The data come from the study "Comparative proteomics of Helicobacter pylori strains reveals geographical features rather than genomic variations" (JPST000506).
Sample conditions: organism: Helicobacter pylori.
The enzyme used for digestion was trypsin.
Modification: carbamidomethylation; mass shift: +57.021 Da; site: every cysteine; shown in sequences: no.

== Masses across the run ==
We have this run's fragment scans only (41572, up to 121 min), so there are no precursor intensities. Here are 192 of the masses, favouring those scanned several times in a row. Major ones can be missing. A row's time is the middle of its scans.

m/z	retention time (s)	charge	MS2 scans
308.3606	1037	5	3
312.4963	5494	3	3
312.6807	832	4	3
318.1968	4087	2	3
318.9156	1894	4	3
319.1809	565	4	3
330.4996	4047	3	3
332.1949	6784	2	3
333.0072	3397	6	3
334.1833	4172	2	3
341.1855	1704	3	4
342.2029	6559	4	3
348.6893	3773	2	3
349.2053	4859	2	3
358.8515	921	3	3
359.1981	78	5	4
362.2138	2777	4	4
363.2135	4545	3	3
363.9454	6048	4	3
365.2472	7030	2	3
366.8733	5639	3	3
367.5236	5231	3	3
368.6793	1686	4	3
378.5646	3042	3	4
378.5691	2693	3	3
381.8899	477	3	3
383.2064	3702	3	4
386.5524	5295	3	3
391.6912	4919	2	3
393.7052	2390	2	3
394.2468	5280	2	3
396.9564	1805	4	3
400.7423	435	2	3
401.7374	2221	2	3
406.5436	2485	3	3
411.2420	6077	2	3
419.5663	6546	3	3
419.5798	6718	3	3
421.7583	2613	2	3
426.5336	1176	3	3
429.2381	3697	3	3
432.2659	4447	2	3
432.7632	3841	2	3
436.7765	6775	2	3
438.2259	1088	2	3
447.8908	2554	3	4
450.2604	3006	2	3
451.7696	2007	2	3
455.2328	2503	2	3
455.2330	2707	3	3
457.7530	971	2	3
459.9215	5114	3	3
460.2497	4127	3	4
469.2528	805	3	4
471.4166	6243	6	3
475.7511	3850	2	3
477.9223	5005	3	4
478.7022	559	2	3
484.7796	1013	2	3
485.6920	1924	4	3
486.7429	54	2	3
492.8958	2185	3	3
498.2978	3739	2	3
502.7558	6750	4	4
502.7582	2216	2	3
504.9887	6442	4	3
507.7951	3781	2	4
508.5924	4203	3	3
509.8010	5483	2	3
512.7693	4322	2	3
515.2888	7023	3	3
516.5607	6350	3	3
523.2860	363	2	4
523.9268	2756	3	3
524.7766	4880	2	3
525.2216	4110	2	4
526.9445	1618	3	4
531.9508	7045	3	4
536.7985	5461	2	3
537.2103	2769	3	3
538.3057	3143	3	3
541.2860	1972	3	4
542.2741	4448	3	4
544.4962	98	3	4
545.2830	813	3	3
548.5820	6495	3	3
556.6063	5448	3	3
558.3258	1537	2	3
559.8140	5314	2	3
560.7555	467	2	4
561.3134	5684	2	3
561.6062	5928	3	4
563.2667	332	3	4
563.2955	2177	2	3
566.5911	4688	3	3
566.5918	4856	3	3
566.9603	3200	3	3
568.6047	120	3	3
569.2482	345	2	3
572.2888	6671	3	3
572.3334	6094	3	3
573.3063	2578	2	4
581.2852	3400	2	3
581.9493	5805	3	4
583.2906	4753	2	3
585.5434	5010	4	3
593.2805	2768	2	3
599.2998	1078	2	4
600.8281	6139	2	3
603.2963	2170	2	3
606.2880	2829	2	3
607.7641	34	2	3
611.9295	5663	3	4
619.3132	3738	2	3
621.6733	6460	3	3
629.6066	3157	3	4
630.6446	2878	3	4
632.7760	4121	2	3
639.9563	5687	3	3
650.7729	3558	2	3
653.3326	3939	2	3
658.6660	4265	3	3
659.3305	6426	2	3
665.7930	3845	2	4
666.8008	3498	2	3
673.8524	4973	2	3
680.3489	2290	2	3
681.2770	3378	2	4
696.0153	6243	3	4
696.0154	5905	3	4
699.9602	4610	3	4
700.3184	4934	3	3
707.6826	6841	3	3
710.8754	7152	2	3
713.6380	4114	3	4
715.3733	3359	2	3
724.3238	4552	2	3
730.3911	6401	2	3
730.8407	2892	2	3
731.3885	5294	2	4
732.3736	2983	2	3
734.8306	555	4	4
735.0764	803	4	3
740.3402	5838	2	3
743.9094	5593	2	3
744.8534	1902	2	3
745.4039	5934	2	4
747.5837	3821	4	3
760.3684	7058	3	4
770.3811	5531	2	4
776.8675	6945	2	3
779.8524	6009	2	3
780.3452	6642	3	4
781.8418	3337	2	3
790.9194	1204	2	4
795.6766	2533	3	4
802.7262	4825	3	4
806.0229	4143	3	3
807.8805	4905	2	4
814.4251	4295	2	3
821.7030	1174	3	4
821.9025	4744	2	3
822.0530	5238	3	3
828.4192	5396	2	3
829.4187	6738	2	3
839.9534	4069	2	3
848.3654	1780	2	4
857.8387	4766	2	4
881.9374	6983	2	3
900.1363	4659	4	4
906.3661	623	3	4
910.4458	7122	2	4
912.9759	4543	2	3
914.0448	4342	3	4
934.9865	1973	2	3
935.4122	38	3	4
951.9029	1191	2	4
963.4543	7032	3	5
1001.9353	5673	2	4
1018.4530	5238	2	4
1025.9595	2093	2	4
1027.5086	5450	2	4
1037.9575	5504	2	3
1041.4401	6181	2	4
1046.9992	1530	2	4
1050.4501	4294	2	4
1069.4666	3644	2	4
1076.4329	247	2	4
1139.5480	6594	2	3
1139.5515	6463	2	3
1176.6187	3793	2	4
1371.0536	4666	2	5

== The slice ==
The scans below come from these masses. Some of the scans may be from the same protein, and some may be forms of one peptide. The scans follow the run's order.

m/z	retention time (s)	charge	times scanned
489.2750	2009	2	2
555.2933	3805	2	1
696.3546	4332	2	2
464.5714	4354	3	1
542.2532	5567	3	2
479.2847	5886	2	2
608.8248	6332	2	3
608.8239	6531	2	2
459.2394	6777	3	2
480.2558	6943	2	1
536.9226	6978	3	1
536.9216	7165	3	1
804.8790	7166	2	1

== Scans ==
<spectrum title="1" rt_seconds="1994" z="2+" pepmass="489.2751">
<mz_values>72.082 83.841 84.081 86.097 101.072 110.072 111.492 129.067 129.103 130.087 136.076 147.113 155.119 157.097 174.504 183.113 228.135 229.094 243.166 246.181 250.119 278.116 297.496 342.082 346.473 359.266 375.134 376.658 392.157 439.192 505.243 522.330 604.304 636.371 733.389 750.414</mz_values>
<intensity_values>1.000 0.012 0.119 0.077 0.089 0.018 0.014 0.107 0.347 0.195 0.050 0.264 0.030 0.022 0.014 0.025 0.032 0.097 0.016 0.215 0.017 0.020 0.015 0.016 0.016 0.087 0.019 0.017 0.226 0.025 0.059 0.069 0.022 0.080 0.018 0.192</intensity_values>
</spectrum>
Likeliest peptide: AGVNNYIVK [99%]
Assigned peaks: 72.082 Imm-V, 129.103 y1-H2O, 147.113 y1, 392.157 int. NNY, 246.181 y2, 130.087 y1-NH3, 750.414 y6, 84.081 Imm-K-NH3, 129.067 b2, 229.094 int. NN, 101.072 a2, 359.266 y3, 636.371 y5, 86.097 Imm-L/I, 522.330 y4, 505.243 int. NNYI, 136.076 Imm-Y, 228.135 b3, 439.192 b5-NH3, 157.097 int. GV, 278.116 int. NY, 733.389 y6-NH3, 250.119 int. NY-CO

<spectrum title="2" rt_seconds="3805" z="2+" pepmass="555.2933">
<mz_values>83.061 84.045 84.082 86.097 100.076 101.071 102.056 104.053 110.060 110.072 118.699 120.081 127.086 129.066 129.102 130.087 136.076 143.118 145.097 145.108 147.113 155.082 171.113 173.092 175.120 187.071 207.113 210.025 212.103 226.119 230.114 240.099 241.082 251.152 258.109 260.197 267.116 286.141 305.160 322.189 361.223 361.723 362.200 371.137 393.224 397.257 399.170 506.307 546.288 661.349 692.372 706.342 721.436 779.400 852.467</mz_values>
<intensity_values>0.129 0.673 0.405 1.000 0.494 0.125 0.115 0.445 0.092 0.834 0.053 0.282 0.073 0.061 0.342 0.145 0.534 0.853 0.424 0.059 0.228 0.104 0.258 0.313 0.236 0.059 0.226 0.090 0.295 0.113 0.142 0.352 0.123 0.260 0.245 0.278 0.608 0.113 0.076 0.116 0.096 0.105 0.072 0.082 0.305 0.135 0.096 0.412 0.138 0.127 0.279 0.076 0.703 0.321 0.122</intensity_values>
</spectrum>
Likeliest peptide: QEMPNLHLK [99%]
Assigned peaks: 86.097 Imm-L/I, 110.072 Imm-H, 721.436 y6, 84.045 Imm-E-H2O, 104.053 Imm-M, 84.082 Imm-K-NH3, 240.099 b2-H2O, 129.102 y1-H2O, 260.197 y2, 258.109 b2, 147.113 y1, 130.087 y1-NH3, 230.114 a2, 546.288 parent-H2O²⁺, 397.257 y3, 101.071 a1, 241.082 b2-NH3, 102.056 Imm-E, 361.223 y6²⁺, 371.137 b3-H2O

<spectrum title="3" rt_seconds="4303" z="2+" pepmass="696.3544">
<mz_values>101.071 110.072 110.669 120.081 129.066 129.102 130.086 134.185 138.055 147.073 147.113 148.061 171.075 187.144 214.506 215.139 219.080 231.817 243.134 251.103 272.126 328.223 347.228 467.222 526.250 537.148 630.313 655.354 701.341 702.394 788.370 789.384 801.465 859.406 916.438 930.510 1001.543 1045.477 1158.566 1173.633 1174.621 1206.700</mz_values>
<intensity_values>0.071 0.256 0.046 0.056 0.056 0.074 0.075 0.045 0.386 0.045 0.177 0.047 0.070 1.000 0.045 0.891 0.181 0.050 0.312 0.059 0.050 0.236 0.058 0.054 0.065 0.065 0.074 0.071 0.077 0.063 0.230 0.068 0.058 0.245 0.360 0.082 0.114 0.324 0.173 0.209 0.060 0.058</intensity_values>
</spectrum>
Likeliest peptide: AM(ox)TAAEVHFLSAK [99%]
Assigned peaks: 110.072 Imm-H, 1173.633 y11, 219.080 b2, 147.113 y1, 1001.543 y9, 930.510 y8, 130.086 y1-NH3, 129.102 y1-H2O, 702.394 y6, 801.465 y7, 120.081 Imm-F

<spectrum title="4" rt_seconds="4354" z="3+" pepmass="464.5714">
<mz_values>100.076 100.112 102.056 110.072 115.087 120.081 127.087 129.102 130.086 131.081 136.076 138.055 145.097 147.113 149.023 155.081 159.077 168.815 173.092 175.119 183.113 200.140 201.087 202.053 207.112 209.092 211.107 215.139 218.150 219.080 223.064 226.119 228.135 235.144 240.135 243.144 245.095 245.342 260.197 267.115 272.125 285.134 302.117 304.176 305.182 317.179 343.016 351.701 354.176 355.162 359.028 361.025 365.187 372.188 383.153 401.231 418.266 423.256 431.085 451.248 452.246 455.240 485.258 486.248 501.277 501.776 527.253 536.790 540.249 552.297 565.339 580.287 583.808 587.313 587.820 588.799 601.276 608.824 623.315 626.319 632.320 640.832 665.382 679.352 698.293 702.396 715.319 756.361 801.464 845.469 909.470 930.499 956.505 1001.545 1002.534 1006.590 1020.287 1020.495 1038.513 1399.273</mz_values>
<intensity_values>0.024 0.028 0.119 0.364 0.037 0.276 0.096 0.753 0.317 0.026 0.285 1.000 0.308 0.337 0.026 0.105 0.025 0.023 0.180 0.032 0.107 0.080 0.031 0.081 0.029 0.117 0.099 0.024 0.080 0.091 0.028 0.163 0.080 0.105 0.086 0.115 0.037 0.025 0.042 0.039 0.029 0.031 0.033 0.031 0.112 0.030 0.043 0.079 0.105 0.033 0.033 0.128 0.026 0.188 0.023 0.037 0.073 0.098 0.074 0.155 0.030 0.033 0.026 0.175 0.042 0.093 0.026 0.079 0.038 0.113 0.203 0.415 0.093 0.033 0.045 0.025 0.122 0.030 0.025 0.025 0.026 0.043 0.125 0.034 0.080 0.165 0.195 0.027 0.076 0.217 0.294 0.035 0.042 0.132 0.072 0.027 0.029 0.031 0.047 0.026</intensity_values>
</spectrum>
Same neutral mass as scan 3, at another charge. Shared peaks include that scan's b2, y1, y6, y7, y8 and y9.
Likeliest peptide: AM(ox)TAAEVHFLSAK [99%]
Assigned peaks: 129.102 y1-H2O, 110.072 Imm-H, 147.113 y1, 130.086 y1-NH3, 120.081 Imm-F, 565.339 y5, 702.396 y6, 1001.545 y9, 102.056 Imm-E, 305.182 y3, 155.081 b2-CH4SO, 219.080 b2, 200.140 y2-H2O, 218.150 y2, 351.701 y6²⁺, 536.790 y10²⁺, 801.464 y7, 418.266 y4, 587.820 y11²⁺ 13C, 501.277 y9²⁺, 401.231 y7²⁺, 930.499 y8, 587.313 y11²⁺, 302.117 b3-H2O, 272.125 int. AAE, 626.319 b7-CH4SO

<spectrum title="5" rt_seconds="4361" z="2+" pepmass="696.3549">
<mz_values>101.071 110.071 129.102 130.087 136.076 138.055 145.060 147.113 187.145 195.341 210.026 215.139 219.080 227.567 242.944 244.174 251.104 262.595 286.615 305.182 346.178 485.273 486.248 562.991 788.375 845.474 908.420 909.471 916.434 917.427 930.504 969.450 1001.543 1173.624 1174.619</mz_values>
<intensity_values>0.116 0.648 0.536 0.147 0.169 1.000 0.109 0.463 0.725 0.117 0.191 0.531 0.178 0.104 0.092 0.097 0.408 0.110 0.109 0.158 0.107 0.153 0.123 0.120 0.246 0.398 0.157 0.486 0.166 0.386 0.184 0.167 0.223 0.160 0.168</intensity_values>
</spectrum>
Same precursor as scan 3. Shared peaks include scan 3's b2, y1, y8, y9 and y11.
Likeliest peptide: AM(ox)TAAEVHFLSAK [90%]
Assigned peaks: 110.071 Imm-H, 129.102 y1-H2O, 147.113 y1, 1001.543 y9, 930.504 y8, 219.080 b2, 1174.619 y11 13C, 1173.624 y11, 305.182 y3, 130.087 y1-NH3

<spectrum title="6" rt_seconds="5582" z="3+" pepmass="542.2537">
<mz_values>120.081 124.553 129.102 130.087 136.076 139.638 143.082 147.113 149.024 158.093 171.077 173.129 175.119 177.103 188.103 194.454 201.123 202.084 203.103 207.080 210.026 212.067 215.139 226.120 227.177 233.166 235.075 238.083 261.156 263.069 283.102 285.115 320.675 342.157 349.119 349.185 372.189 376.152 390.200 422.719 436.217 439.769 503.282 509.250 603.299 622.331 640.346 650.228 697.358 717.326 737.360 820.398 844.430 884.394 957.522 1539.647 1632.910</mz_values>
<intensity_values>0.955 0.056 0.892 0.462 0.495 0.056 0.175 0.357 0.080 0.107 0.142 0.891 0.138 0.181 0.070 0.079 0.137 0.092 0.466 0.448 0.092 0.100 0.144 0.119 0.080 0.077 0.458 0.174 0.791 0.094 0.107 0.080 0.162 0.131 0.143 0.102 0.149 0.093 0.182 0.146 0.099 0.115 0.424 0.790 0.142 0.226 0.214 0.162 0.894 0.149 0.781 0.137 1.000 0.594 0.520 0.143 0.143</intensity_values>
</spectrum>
Likeliest peptide: M(ox)SNATM(ox)LFGHIENK [99%]
Assigned peaks: 844.430 y7, 120.081 Imm-F, 697.358 y6, 129.102 y1-H2O, 261.156 y2, 957.522 y8, 130.087 y1-NH3, 235.075 b2, 207.080 a2, 503.282 y4, 147.113 y1, 622.331 y5-H2O, 640.346 y5, 390.200 y3, 650.228 b6-H2O, 320.675 y5²⁺, 372.189 y3-H2O, 717.326 b7-CH4SO, 422.719 y7²⁺, 349.119 b3, 171.077 b2-CH4SO, 603.299 y10²⁺, 342.157 int. FGH, 349.185 y6²⁺, 202.084 int. SN

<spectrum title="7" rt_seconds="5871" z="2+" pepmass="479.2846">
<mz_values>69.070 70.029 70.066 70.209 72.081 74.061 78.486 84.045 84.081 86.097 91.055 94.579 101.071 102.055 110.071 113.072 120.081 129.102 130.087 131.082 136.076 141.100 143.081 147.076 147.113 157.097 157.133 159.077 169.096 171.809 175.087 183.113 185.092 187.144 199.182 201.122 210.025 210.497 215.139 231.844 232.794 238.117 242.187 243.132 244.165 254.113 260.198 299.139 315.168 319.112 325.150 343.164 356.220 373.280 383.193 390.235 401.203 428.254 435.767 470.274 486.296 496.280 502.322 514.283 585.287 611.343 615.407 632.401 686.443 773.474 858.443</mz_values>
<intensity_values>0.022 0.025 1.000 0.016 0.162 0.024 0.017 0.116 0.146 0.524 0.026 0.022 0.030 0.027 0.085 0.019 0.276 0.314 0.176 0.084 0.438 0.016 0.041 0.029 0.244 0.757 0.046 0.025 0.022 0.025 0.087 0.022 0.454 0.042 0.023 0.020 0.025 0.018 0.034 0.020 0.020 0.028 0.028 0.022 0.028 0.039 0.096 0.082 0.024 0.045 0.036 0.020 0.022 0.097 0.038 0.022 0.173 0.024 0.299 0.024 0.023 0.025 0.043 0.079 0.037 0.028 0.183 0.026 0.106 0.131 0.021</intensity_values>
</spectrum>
Likeliest peptide: SPSAIEILK [99%]
Assigned peaks: 70.066 Imm-P, 157.097 a2, 86.097 Imm-L/I, 185.092 b2, 129.102 y1-H2O, 435.767 y8²⁺, 147.113 y1, 615.407 y5, 130.087 y1-NH3, 401.203 int. SAIE, 84.081 Imm-K-NH3, 773.474 y7, 84.045 Imm-E-H2O, 686.443 y6, 373.280 y3, 260.198 y2, 131.082 int. SA-CO, 502.322 y4, 254.113 b3-H2O, 585.287 b6, 325.150 b4-H2O, 215.139 int. IE-CO, 242.187 y2-H2O, 611.343 int. PSAIEI, 102.055 Imm-E, 159.077 int. SA, 315.168 a4, 470.274 parent-H2O²⁺, 356.220 int. IEI, 243.132 int. IE, 343.164 b4

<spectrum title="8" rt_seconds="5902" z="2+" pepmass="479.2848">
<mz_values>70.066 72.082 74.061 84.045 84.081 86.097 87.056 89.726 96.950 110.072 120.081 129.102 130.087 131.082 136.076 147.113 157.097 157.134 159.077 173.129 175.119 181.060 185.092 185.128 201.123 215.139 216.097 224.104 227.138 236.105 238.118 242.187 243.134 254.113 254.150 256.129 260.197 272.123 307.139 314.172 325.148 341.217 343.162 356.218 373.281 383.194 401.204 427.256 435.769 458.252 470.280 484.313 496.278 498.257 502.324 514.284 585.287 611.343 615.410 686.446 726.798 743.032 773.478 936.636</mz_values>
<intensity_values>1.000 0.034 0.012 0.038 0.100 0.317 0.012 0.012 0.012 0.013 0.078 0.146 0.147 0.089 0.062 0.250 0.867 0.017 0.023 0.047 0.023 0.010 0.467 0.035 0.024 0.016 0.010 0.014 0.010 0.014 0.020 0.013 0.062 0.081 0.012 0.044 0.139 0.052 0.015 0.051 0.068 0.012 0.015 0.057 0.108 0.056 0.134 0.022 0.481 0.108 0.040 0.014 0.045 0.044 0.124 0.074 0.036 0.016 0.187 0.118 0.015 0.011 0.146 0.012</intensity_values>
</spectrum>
Same precursor as scan 7. Shared peaks include scan 7's y1, y2, y3, y4, y5, y6, y7 and y8²⁺.
Likeliest peptide: SPSAIEILK [99%]
Assigned peaks: 70.066 Imm-P, 157.097 a2, 435.769 y8²⁺, 185.092 b2, 86.097 Imm-L/I, 147.113 y1, 615.410 y5, 130.087 y1-NH3, 129.102 y1-H2O, 773.478 y7, 260.197 y2, 401.204 int. SAIE, 502.324 y4, 686.446 y6, 373.281 y3, 84.081 Imm-K-NH3, 131.082 int. SA-CO, 254.113 b3-H2O, 325.148 b4-H2O, 243.134 int. IE, 356.218 int. IEI, 272.123 b3, 314.172 int. AIE, 498.257 int. PSAIE, 256.129 int. PSA, 470.280 parent-H2O²⁺, 84.045 Imm-E-H2O, 585.287 b6, 185.128 int. AI, 159.077 int. SA, 427.256 y8-NH3²⁺, 238.118 int. PSA-H2O, 157.134 int. AI-CO, 215.139 int. IE-CO, 611.343 int. PSAIEI, 343.162 b4, 484.313 y4-H2O, 242.187 y2-H2O

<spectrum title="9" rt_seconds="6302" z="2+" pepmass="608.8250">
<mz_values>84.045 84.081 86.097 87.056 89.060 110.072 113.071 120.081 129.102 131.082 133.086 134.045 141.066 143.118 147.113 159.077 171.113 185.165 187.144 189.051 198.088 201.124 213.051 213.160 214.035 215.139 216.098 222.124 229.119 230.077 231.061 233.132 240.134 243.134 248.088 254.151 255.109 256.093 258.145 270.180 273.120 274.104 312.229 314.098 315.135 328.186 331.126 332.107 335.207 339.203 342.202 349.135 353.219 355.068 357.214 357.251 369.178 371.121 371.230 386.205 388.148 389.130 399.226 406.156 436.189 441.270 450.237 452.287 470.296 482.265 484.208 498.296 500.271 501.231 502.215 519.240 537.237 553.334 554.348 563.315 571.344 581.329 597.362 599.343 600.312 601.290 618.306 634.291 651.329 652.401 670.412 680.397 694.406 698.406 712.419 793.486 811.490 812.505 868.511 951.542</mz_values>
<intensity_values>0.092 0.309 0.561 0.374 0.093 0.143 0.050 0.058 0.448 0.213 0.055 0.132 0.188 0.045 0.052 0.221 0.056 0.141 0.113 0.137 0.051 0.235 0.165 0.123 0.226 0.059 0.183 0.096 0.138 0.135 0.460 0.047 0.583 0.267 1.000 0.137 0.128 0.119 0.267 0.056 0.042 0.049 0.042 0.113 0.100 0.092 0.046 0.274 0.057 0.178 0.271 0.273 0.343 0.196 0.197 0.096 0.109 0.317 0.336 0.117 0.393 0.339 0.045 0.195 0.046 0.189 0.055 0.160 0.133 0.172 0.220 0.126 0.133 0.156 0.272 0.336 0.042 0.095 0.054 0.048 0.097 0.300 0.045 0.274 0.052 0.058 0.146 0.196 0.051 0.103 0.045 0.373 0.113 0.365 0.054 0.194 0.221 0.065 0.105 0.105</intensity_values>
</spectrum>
Likeliest peptide: EKLEVVLGTND [99%]
Assigned peaks: 248.088 y2, 240.134 b2-H2O, 86.097 Imm-L/I, 231.061 y2-NH3, 388.148 y4-H2O, 87.056 Imm-N, 680.397 b6-H2O, 698.406 b6, 353.219 b3-H2O, 389.130 y4-NH3, 519.240 y5, 371.230 b3, 84.081 Imm-K-NH3, 581.329 b5-H2O, 599.343 b5, 332.107 y3-NH3, 349.135 y3, 502.215 y5-NH3, 342.202 int. LEV, 243.134 int. LE, 258.145 b2, 201.124 int. EV-CO, 159.077 int. GT, 811.490 b7, 131.082 int. GT-CO, 406.156 y4, 793.486 b7-H2O, 441.270 int. LEVV, 141.066 int. GT-H2O, 216.098 int. TN, 482.265 b4-H2O, 501.231 y5-H2O, 618.306 y6, 185.165 int. VL-CO, 229.119 int. EV, 230.077 y2-H2O, 500.271 b4, 470.296 int. KLEV, 134.045 y1, 255.109 int. GTN-H2O, 213.160 int. VL, 386.205 int. LGTN, 868.511 b8, 951.542 b9-H2O, 571.344 a5, 84.045 Imm-E-H2O, 328.186 int. EVV, 215.139 int. LE-CO, 171.113 int. LG, 270.180 int. VLG, 600.312 parent-NH3²⁺, 198.088 int. TN-H2O, 331.126 y3-H2O, 143.118 int. LG-CO, 670.412 a6, 273.120 int. GTN, 312.229 int. VVL

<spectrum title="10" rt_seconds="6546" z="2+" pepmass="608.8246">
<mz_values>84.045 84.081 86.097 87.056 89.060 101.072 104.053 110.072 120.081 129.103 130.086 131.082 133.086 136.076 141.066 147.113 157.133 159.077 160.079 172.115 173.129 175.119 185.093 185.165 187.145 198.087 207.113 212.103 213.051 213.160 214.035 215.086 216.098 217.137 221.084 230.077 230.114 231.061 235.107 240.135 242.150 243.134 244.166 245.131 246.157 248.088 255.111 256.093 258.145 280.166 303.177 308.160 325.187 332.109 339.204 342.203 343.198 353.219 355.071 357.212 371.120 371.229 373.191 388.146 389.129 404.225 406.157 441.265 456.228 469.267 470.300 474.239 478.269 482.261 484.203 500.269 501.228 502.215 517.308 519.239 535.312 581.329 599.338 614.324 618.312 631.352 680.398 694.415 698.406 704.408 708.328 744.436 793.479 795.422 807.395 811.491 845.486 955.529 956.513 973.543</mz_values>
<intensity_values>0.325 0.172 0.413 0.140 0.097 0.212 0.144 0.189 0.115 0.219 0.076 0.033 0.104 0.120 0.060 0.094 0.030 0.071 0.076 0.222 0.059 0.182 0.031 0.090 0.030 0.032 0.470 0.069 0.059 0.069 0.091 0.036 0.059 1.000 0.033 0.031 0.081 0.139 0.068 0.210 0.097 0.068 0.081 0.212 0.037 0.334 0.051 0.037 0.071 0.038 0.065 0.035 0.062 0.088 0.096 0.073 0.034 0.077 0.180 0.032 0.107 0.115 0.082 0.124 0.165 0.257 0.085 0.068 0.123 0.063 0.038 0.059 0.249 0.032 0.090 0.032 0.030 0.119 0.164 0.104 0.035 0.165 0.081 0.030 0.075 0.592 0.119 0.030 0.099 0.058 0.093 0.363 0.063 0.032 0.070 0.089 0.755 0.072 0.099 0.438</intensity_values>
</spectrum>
The same precursor as scan 9, but 4 min later. Shared peaks include that scan's b4, b5, b6, b7, y2, y4, y5 and y6.
Likeliest peptide: EKLEVVLGTND [99%]
Assigned peaks: 86.097 Imm-L/I, 248.088 y2, 84.045 Imm-E-H2O, 240.135 b2-H2O, 84.081 Imm-K-NH3, 389.129 y4-NH3, 581.329 b5-H2O, 87.056 Imm-N, 231.061 y2-NH3, 388.146 y4-H2O, 502.215 y5-NH3, 680.398 b6-H2O, 371.229 b3, 519.239 y5, 698.406 b6, 811.491 b7, 332.109 y3-NH3, 406.157 y4, 599.338 b5, 353.219 b3-H2O, 618.312 y6, 342.203 int. LEV, 258.145 b2, 793.479 b7-H2O, 470.300 int. KLEV, 500.269 b4, 482.261 b4-H2O, 230.077 y2-H2O, 501.228 y5-H2O
Probable second peptide in the scan: MLQTINLTQR, charge 2, m/z 609.34; its peaks: 175.119 y1, 245.131 b2, 303.177 y2, 373.191 b3, 404.225 y3, 474.239 b4, 517.308 y4, 631.352 y5, 744.436 y6, 845.486 y7, 973.543 y8

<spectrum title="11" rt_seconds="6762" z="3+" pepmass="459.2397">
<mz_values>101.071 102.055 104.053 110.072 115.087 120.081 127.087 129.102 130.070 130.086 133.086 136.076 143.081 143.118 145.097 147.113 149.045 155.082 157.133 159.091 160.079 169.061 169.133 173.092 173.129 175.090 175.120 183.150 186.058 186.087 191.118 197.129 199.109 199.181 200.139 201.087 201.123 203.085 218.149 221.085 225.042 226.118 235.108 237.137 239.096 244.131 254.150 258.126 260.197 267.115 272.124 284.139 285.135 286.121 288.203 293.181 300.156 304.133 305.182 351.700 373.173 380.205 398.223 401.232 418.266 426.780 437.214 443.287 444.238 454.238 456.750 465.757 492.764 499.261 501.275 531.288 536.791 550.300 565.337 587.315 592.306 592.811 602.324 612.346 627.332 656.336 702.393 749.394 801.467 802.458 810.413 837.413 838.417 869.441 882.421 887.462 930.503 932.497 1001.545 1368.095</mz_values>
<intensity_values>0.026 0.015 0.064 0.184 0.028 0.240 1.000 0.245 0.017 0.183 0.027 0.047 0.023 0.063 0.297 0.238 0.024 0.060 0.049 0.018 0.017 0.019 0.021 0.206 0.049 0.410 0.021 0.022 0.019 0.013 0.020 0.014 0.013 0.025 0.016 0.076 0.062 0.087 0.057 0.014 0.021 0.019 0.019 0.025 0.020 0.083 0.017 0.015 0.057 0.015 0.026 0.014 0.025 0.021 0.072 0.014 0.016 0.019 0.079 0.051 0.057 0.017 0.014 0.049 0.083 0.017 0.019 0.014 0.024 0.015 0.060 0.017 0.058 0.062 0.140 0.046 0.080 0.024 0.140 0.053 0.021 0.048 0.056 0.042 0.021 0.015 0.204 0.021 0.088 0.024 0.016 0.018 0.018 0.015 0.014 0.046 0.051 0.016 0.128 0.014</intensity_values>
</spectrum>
Against scan 4, the neutral mass is about 16.00 Da lighter. Shared peaks include scan 4's y6²⁺, y7, y7²⁺, y8, y9, y9²⁺, y10²⁺ and y11²⁺. Shifted by that mass: scan 4's b2 to 203.085.
Likeliest peptide: AMTAAEVHFLSAK [99%]
Assigned peaks: 175.090 a2, 145.097 int. TA-CO, 129.102 y1-H2O, 120.081 Imm-F, 147.113 y1, 173.092 int. TA, 702.393 y6, 110.072 Imm-H, 130.086 y1-NH3, 501.275 y9²⁺, 565.337 y5, 1001.545 y9, 801.467 y7, 203.085 b2, 244.131 int. TAA, 418.266 y4, 536.791 y10²⁺, 305.182 y3, 201.087 int. AE, 104.053 Imm-M, 201.123 y2-NH3, 155.082 int. TA-H2O, 456.750 y8-H2O²⁺, 492.764 y9-NH3²⁺, 218.149 y2, 373.173 int. TAAE, 587.315 y11²⁺, 930.503 y8, 351.700 y6²⁺, 401.232 y7²⁺, 115.087 int. AA-CO, 272.124 int. AAE, 237.137 int. VH, 285.135 int. HF, 143.081 int. AA, 286.121 b3-H2O, 226.118 int. TAA-H2O, 304.133 b3, 437.214 int. AEVH, 465.757 y8²⁺, 300.156 int. AEV, 200.139 y2-H2O, 102.055 Imm-E

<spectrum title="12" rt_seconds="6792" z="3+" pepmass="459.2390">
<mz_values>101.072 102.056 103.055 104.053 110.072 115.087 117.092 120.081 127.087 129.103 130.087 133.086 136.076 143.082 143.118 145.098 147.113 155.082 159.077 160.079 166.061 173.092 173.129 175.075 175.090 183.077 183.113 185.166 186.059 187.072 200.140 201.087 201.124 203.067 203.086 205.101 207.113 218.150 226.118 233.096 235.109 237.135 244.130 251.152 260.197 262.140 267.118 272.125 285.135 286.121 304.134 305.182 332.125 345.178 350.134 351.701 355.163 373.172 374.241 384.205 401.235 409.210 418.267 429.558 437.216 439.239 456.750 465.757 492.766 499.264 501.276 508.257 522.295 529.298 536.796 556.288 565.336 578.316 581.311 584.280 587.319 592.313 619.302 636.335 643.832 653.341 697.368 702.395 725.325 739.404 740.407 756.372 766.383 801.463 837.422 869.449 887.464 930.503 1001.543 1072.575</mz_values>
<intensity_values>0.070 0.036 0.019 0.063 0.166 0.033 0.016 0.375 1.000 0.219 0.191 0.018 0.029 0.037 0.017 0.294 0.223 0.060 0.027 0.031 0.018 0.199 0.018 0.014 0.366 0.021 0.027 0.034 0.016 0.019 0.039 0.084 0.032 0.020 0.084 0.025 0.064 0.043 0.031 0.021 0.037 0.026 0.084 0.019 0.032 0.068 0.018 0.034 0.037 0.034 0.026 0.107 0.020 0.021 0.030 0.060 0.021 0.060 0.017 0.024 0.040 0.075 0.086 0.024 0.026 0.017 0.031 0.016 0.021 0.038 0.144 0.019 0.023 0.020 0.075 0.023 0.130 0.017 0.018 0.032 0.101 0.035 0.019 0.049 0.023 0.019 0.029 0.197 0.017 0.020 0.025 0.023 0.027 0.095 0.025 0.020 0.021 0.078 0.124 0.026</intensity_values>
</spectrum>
Same precursor as scan 11. Shared peaks include that scan's y7, y7²⁺, y8, y8²⁺, y9, y9²⁺, y10²⁺ and y11²⁺.
Likeliest peptide: AMTAAEVHFLSAK [99%]
Assigned peaks: 120.081 Imm-F, 175.090 a2, 145.098 int. TA-CO, 147.113 y1, 129.103 y1-H2O, 173.092 int. TA, 702.395 y6, 130.087 y1-NH3, 110.072 Imm-H, 501.276 y9²⁺, 565.336 y5, 1001.543 y9, 305.182 y3, 587.319 y11²⁺, 801.463 y7, 418.267 y4, 201.087 int. AE, 203.086 b2, 244.130 int. TAA, 930.503 y8, 536.796 y10²⁺, 104.053 Imm-M, 351.701 y6²⁺, 155.082 int. TA-H2O, 373.172 int. TAAE, 218.150 y2, 401.235 y7²⁺, 200.140 y2-H2O, 143.082 int. AA, 285.135 int. HF, 102.056 Imm-E, 286.121 b3-H2O, 272.125 int. AAE, 115.087 int. AA-CO, 201.124 y2-NH3, 456.750 y8-H2O²⁺, 226.118 int. TAA-H2O, 159.077 int. SA, 237.135 int. VH, 437.216 int. AEVH, 1072.575 y10, 304.134 b3, 205.101 int. MT-CO, 384.205 int. VHF, 643.832 y12-H2O²⁺, 492.766 y9-NH3²⁺, 233.096 int. MT, 183.077 int. AE-H2O, 578.316 y11-H2O²⁺, 465.757 y8²⁺

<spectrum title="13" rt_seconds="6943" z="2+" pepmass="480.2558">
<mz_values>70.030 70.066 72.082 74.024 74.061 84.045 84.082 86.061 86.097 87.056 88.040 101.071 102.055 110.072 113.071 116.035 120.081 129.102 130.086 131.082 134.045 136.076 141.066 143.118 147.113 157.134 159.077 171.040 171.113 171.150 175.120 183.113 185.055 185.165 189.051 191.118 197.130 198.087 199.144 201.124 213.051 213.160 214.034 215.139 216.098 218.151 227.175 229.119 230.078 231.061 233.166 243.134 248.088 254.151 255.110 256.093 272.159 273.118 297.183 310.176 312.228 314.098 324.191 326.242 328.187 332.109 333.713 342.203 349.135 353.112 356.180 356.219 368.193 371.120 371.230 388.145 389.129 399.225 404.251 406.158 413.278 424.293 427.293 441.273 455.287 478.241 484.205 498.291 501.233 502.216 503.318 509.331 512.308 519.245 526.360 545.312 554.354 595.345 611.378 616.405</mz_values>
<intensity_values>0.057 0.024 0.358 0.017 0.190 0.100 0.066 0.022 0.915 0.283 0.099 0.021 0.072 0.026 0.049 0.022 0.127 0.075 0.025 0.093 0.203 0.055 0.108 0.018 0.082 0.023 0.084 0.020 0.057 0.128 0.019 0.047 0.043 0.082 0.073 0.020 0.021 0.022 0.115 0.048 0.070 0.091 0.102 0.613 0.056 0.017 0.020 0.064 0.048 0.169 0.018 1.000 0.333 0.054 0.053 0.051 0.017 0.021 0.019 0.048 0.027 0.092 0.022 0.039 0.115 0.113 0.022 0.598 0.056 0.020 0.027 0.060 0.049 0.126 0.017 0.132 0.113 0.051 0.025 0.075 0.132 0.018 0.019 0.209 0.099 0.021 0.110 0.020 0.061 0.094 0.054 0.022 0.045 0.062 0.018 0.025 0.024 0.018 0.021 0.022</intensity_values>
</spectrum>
Relative to scan 10, this peptide measures about 257.14 Da lighter. The peaks in common include scan 10's y2, y4 and y5. Moved by the same mass: scan 10's b4 to 243.134 (b2 here), b5 to 342.203 (b3 here), b6 to 441.273 (b4 here), b7 to 554.354 (b5 here).
Likeliest peptide: LEVVLGTND [99%]
Assigned peaks: 243.134 b2, 86.097 Imm-L/I, 215.139 a2, 342.203 b3, 72.082 Imm-V, 248.088 y2, 87.056 Imm-N, 441.273 b4, 134.045 y1, 74.061 Imm-T, 231.061 y2-NH3, 413.278 a4, 388.145 y4-H2O, 171.150 int. VV-CO, 199.144 int. VV, 328.187 int. EVV, 332.109 y3-NH3, 389.129 y4-NH3, 141.066 int. GT-H2O, 84.045 Imm-E-H2O, 88.040 Imm-D, 502.216 y5-NH3, 131.082 int. GT-CO, 213.160 int. VL, 159.077 int. GT, 185.165 int. VL-CO, 406.158 y4, 102.055 Imm-E, 229.119 int. EV, 519.245 y5, 501.233 y5-H2O, 171.113 int. LG, 216.098 int. TN, 349.135 y3, 254.151 int. LGT-H2O, 255.110 int. GTN-H2O, 310.176 int. EVV-H2O, 230.078 y2-H2O, 201.124 int. EV-CO, 312.228 int. VVL, 554.354 b5, 116.035 y1-H2O, 324.191 b3-H2O, 198.087 int. TN-H2O, 273.118 int. GTN, 611.378 b6, 526.360 a5, 143.118 int. LG-CO, 272.159 int. LGT, 371.230 int. VLGT
Probable second peptide in the scan: RYASVGSVIVASVK, charge 3, m/z 479.28; its peaks: 147.113 y1, 404.251 y4, 478.241 b4, 503.318 y5, 616.405 y6

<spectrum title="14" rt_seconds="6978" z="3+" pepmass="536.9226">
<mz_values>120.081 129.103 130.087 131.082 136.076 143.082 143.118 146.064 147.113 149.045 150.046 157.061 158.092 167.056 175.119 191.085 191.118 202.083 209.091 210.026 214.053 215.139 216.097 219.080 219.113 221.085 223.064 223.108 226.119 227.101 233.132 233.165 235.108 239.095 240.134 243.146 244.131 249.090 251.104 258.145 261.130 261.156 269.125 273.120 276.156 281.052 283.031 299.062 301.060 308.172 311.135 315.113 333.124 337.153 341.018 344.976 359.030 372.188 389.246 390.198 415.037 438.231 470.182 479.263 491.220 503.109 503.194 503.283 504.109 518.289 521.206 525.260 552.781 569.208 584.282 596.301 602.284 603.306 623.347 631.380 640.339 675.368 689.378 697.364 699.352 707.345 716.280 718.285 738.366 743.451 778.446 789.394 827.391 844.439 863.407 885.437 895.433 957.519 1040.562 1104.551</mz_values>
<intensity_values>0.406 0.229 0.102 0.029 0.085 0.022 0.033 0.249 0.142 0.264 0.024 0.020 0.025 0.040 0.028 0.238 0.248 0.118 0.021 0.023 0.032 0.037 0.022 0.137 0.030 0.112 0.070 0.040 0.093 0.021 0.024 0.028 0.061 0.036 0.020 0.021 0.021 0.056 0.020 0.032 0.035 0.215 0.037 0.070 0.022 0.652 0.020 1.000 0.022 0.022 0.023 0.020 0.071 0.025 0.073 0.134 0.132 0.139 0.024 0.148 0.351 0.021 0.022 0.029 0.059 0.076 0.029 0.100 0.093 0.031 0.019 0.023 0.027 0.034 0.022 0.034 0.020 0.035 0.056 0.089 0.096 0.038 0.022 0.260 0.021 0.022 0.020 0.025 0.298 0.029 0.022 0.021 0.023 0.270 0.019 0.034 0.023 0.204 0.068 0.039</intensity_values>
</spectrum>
Against scan 6, this peptide measures about 15.99 Da lighter. The peaks in common include that scan's y2, y3, y4, y5, y6, y7, y8 and y10²⁺. Shifted by that mass: that scan's b2 to 219.080, b3 to 333.124.
Likeliest peptide: MSNATM(ox)LFGHIENK [99%]
Assigned peaks: 120.081 Imm-F, 844.439 y7, 697.364 y6, 191.085 a2, 129.103 y1-H2O, 261.156 y2, 957.519 y8, 390.198 y3, 147.113 y1, 372.188 y3-H2O, 219.080 b2, 130.087 y1-NH3, 503.283 y4, 640.339 y5, 333.124 b3, 273.120 int. SNA, 1104.551 y9, 603.306 y10²⁺, 479.263 y8²⁺, 131.082 y2²⁺, 552.781 y9²⁺, 308.172 int. GHI, 244.131 y2-NH3, 243.146 y2-H2O, 315.113 b3-H2O

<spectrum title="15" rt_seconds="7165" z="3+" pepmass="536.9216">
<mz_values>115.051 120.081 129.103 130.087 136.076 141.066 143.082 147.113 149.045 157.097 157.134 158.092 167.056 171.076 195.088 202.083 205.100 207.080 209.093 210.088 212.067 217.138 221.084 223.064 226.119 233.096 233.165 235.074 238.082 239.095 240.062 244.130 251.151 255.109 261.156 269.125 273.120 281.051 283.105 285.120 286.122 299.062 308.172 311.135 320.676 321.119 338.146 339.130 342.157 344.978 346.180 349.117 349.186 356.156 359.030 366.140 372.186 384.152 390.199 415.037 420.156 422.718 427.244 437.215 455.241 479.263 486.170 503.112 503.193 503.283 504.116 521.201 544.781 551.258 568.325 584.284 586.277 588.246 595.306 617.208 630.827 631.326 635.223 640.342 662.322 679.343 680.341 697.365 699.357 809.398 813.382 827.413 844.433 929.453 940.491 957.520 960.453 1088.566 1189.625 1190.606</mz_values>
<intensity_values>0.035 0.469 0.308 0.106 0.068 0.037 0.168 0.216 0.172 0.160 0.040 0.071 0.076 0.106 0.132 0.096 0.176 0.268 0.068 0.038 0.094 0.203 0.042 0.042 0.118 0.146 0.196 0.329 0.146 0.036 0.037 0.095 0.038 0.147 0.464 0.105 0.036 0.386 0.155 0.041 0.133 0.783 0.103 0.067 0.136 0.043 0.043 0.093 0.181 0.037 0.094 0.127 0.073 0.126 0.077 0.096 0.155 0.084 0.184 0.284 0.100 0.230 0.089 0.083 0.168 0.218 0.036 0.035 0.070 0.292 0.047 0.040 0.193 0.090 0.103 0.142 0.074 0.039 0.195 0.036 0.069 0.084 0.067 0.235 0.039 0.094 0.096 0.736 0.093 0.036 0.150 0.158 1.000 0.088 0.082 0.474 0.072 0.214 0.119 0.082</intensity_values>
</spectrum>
The same precursor as scan 14, but 3 min later. A modification may sit on another residue here, which would move the fragments between the two sites. Shared peaks include scan 14's y2, y3, y4, y5, y6, y7, y8 and y8²⁺.
Likeliest peptide: M(ox)SNATMLFGHIENK [99%]
Assigned peaks: 844.433 y7, 697.365 y6, 957.520 y8, 120.081 Imm-F, 261.156 y2, 235.074 b2, 129.103 y1-H2O, 503.283 y4, 207.080 a2, 640.342 y5, 422.718 y7²⁺, 479.263 y8²⁺, 147.113 y1, 1088.566 y9, 595.306 y10²⁺, 544.781 y9²⁺, 390.199 y3, 342.157 int. FGH, 205.100 int. TM-CO, 455.241 int. LFGH, 827.413 y7-NH3, 372.186 y3-H2O, 255.109 int. SNA-H2O, 233.096 int. TM, 320.676 y5²⁺, 195.088 int. GH, 349.117 b3, 356.156 b4-CH4SO, 1189.625 y10, 130.087 y1-NH3, 171.076 b2-CH4SO, 308.172 int. GHI, 420.156 b4, 202.083 int. SN, 680.341 y6-NH3, 244.130 y2-NH3, 679.343 y6-H2O, 346.180 int. TML, 631.326 y11²⁺ 13C, 437.215 int. GHIE, 940.491 y8-NH3, 349.186 y6²⁺, 503.193 b5-H2O, 630.827 y11²⁺, 635.223 b6-NH3, 321.119 a3, 285.120 b3-CH4SO, 521.201 b5, 588.246 b6-CH4SO, 251.151 int. HI, 273.120 int. SNA

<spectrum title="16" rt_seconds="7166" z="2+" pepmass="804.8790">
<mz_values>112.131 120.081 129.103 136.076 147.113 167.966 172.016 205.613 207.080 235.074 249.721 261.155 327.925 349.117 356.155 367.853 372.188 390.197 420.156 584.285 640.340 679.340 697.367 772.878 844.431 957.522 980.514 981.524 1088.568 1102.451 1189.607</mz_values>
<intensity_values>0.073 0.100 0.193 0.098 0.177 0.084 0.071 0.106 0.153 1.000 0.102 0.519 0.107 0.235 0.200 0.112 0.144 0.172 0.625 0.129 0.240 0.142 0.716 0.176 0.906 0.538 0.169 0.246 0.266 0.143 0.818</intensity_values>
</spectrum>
The same neutral mass as scan 15, in a different charge state and at about the same time. The peaks in common include scan 15's y2, y3, y5, y6, y7, y8, y9 and y10.
Likeliest peptide: M(ox)SNATMLFGHIENK [99%]
Assigned peaks: 235.074 b2, 844.431 y7, 1189.607 y10, 697.367 y6, 420.156 b4, 957.522 y8, 261.155 y2, 1088.568 y9, 640.340 y5, 349.117 b3, 356.155 b4-CH4SO, 129.103 y1-H2O, 147.113 y1, 772.878 parent-CH4SO²⁺, 390.197 y3, 207.080 a2, 372.188 y3-H2O, 679.340 y6-H2O, 120.081 Imm-F

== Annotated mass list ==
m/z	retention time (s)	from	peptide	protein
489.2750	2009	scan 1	AGVNNYIVK	cheY1
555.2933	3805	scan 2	QEMPNLHLK	mqnE
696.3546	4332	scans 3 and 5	AM(ox)TAAEVHFLSAK	mqnE
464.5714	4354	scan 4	AM(ox)TAAEVHFLSAK	mqnE
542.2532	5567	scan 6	M(ox)SNATM(ox)LFGHIENK	mqnE
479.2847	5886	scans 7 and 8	SPSAIEILK	mqnE
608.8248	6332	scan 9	EKLEVVLGTND	cheY1
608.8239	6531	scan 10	EKLEVVLGTND	cheY1
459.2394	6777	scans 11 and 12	AMTAAEVHFLSAK	mqnE
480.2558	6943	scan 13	LEVVLGTND	cheY1
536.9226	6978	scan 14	MSNATM(ox)LFGHIENK	mqnE
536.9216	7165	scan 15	M(ox)SNATMLFGHIENK	mqnE
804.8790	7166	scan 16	M(ox)SNATMLFGHIENK	mqnE

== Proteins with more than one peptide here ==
- Scans 1, 9, 10 and 13: 3 peptides of Chemotaxis protein CheY1 (cheY1, P71403). These scans cover residues 97-105 and 114-124 of its 124 residues.
- Scans 2, 3, 4, 5, 6, 7, 8, 11, 12, 14, 15 and 16: 4 peptides of Aminodeoxyfutalosine synthase (mqnE, A0AAE7TSM8). These scans cover residues 124-145, 204-217 and 264-272 of its 360 residues.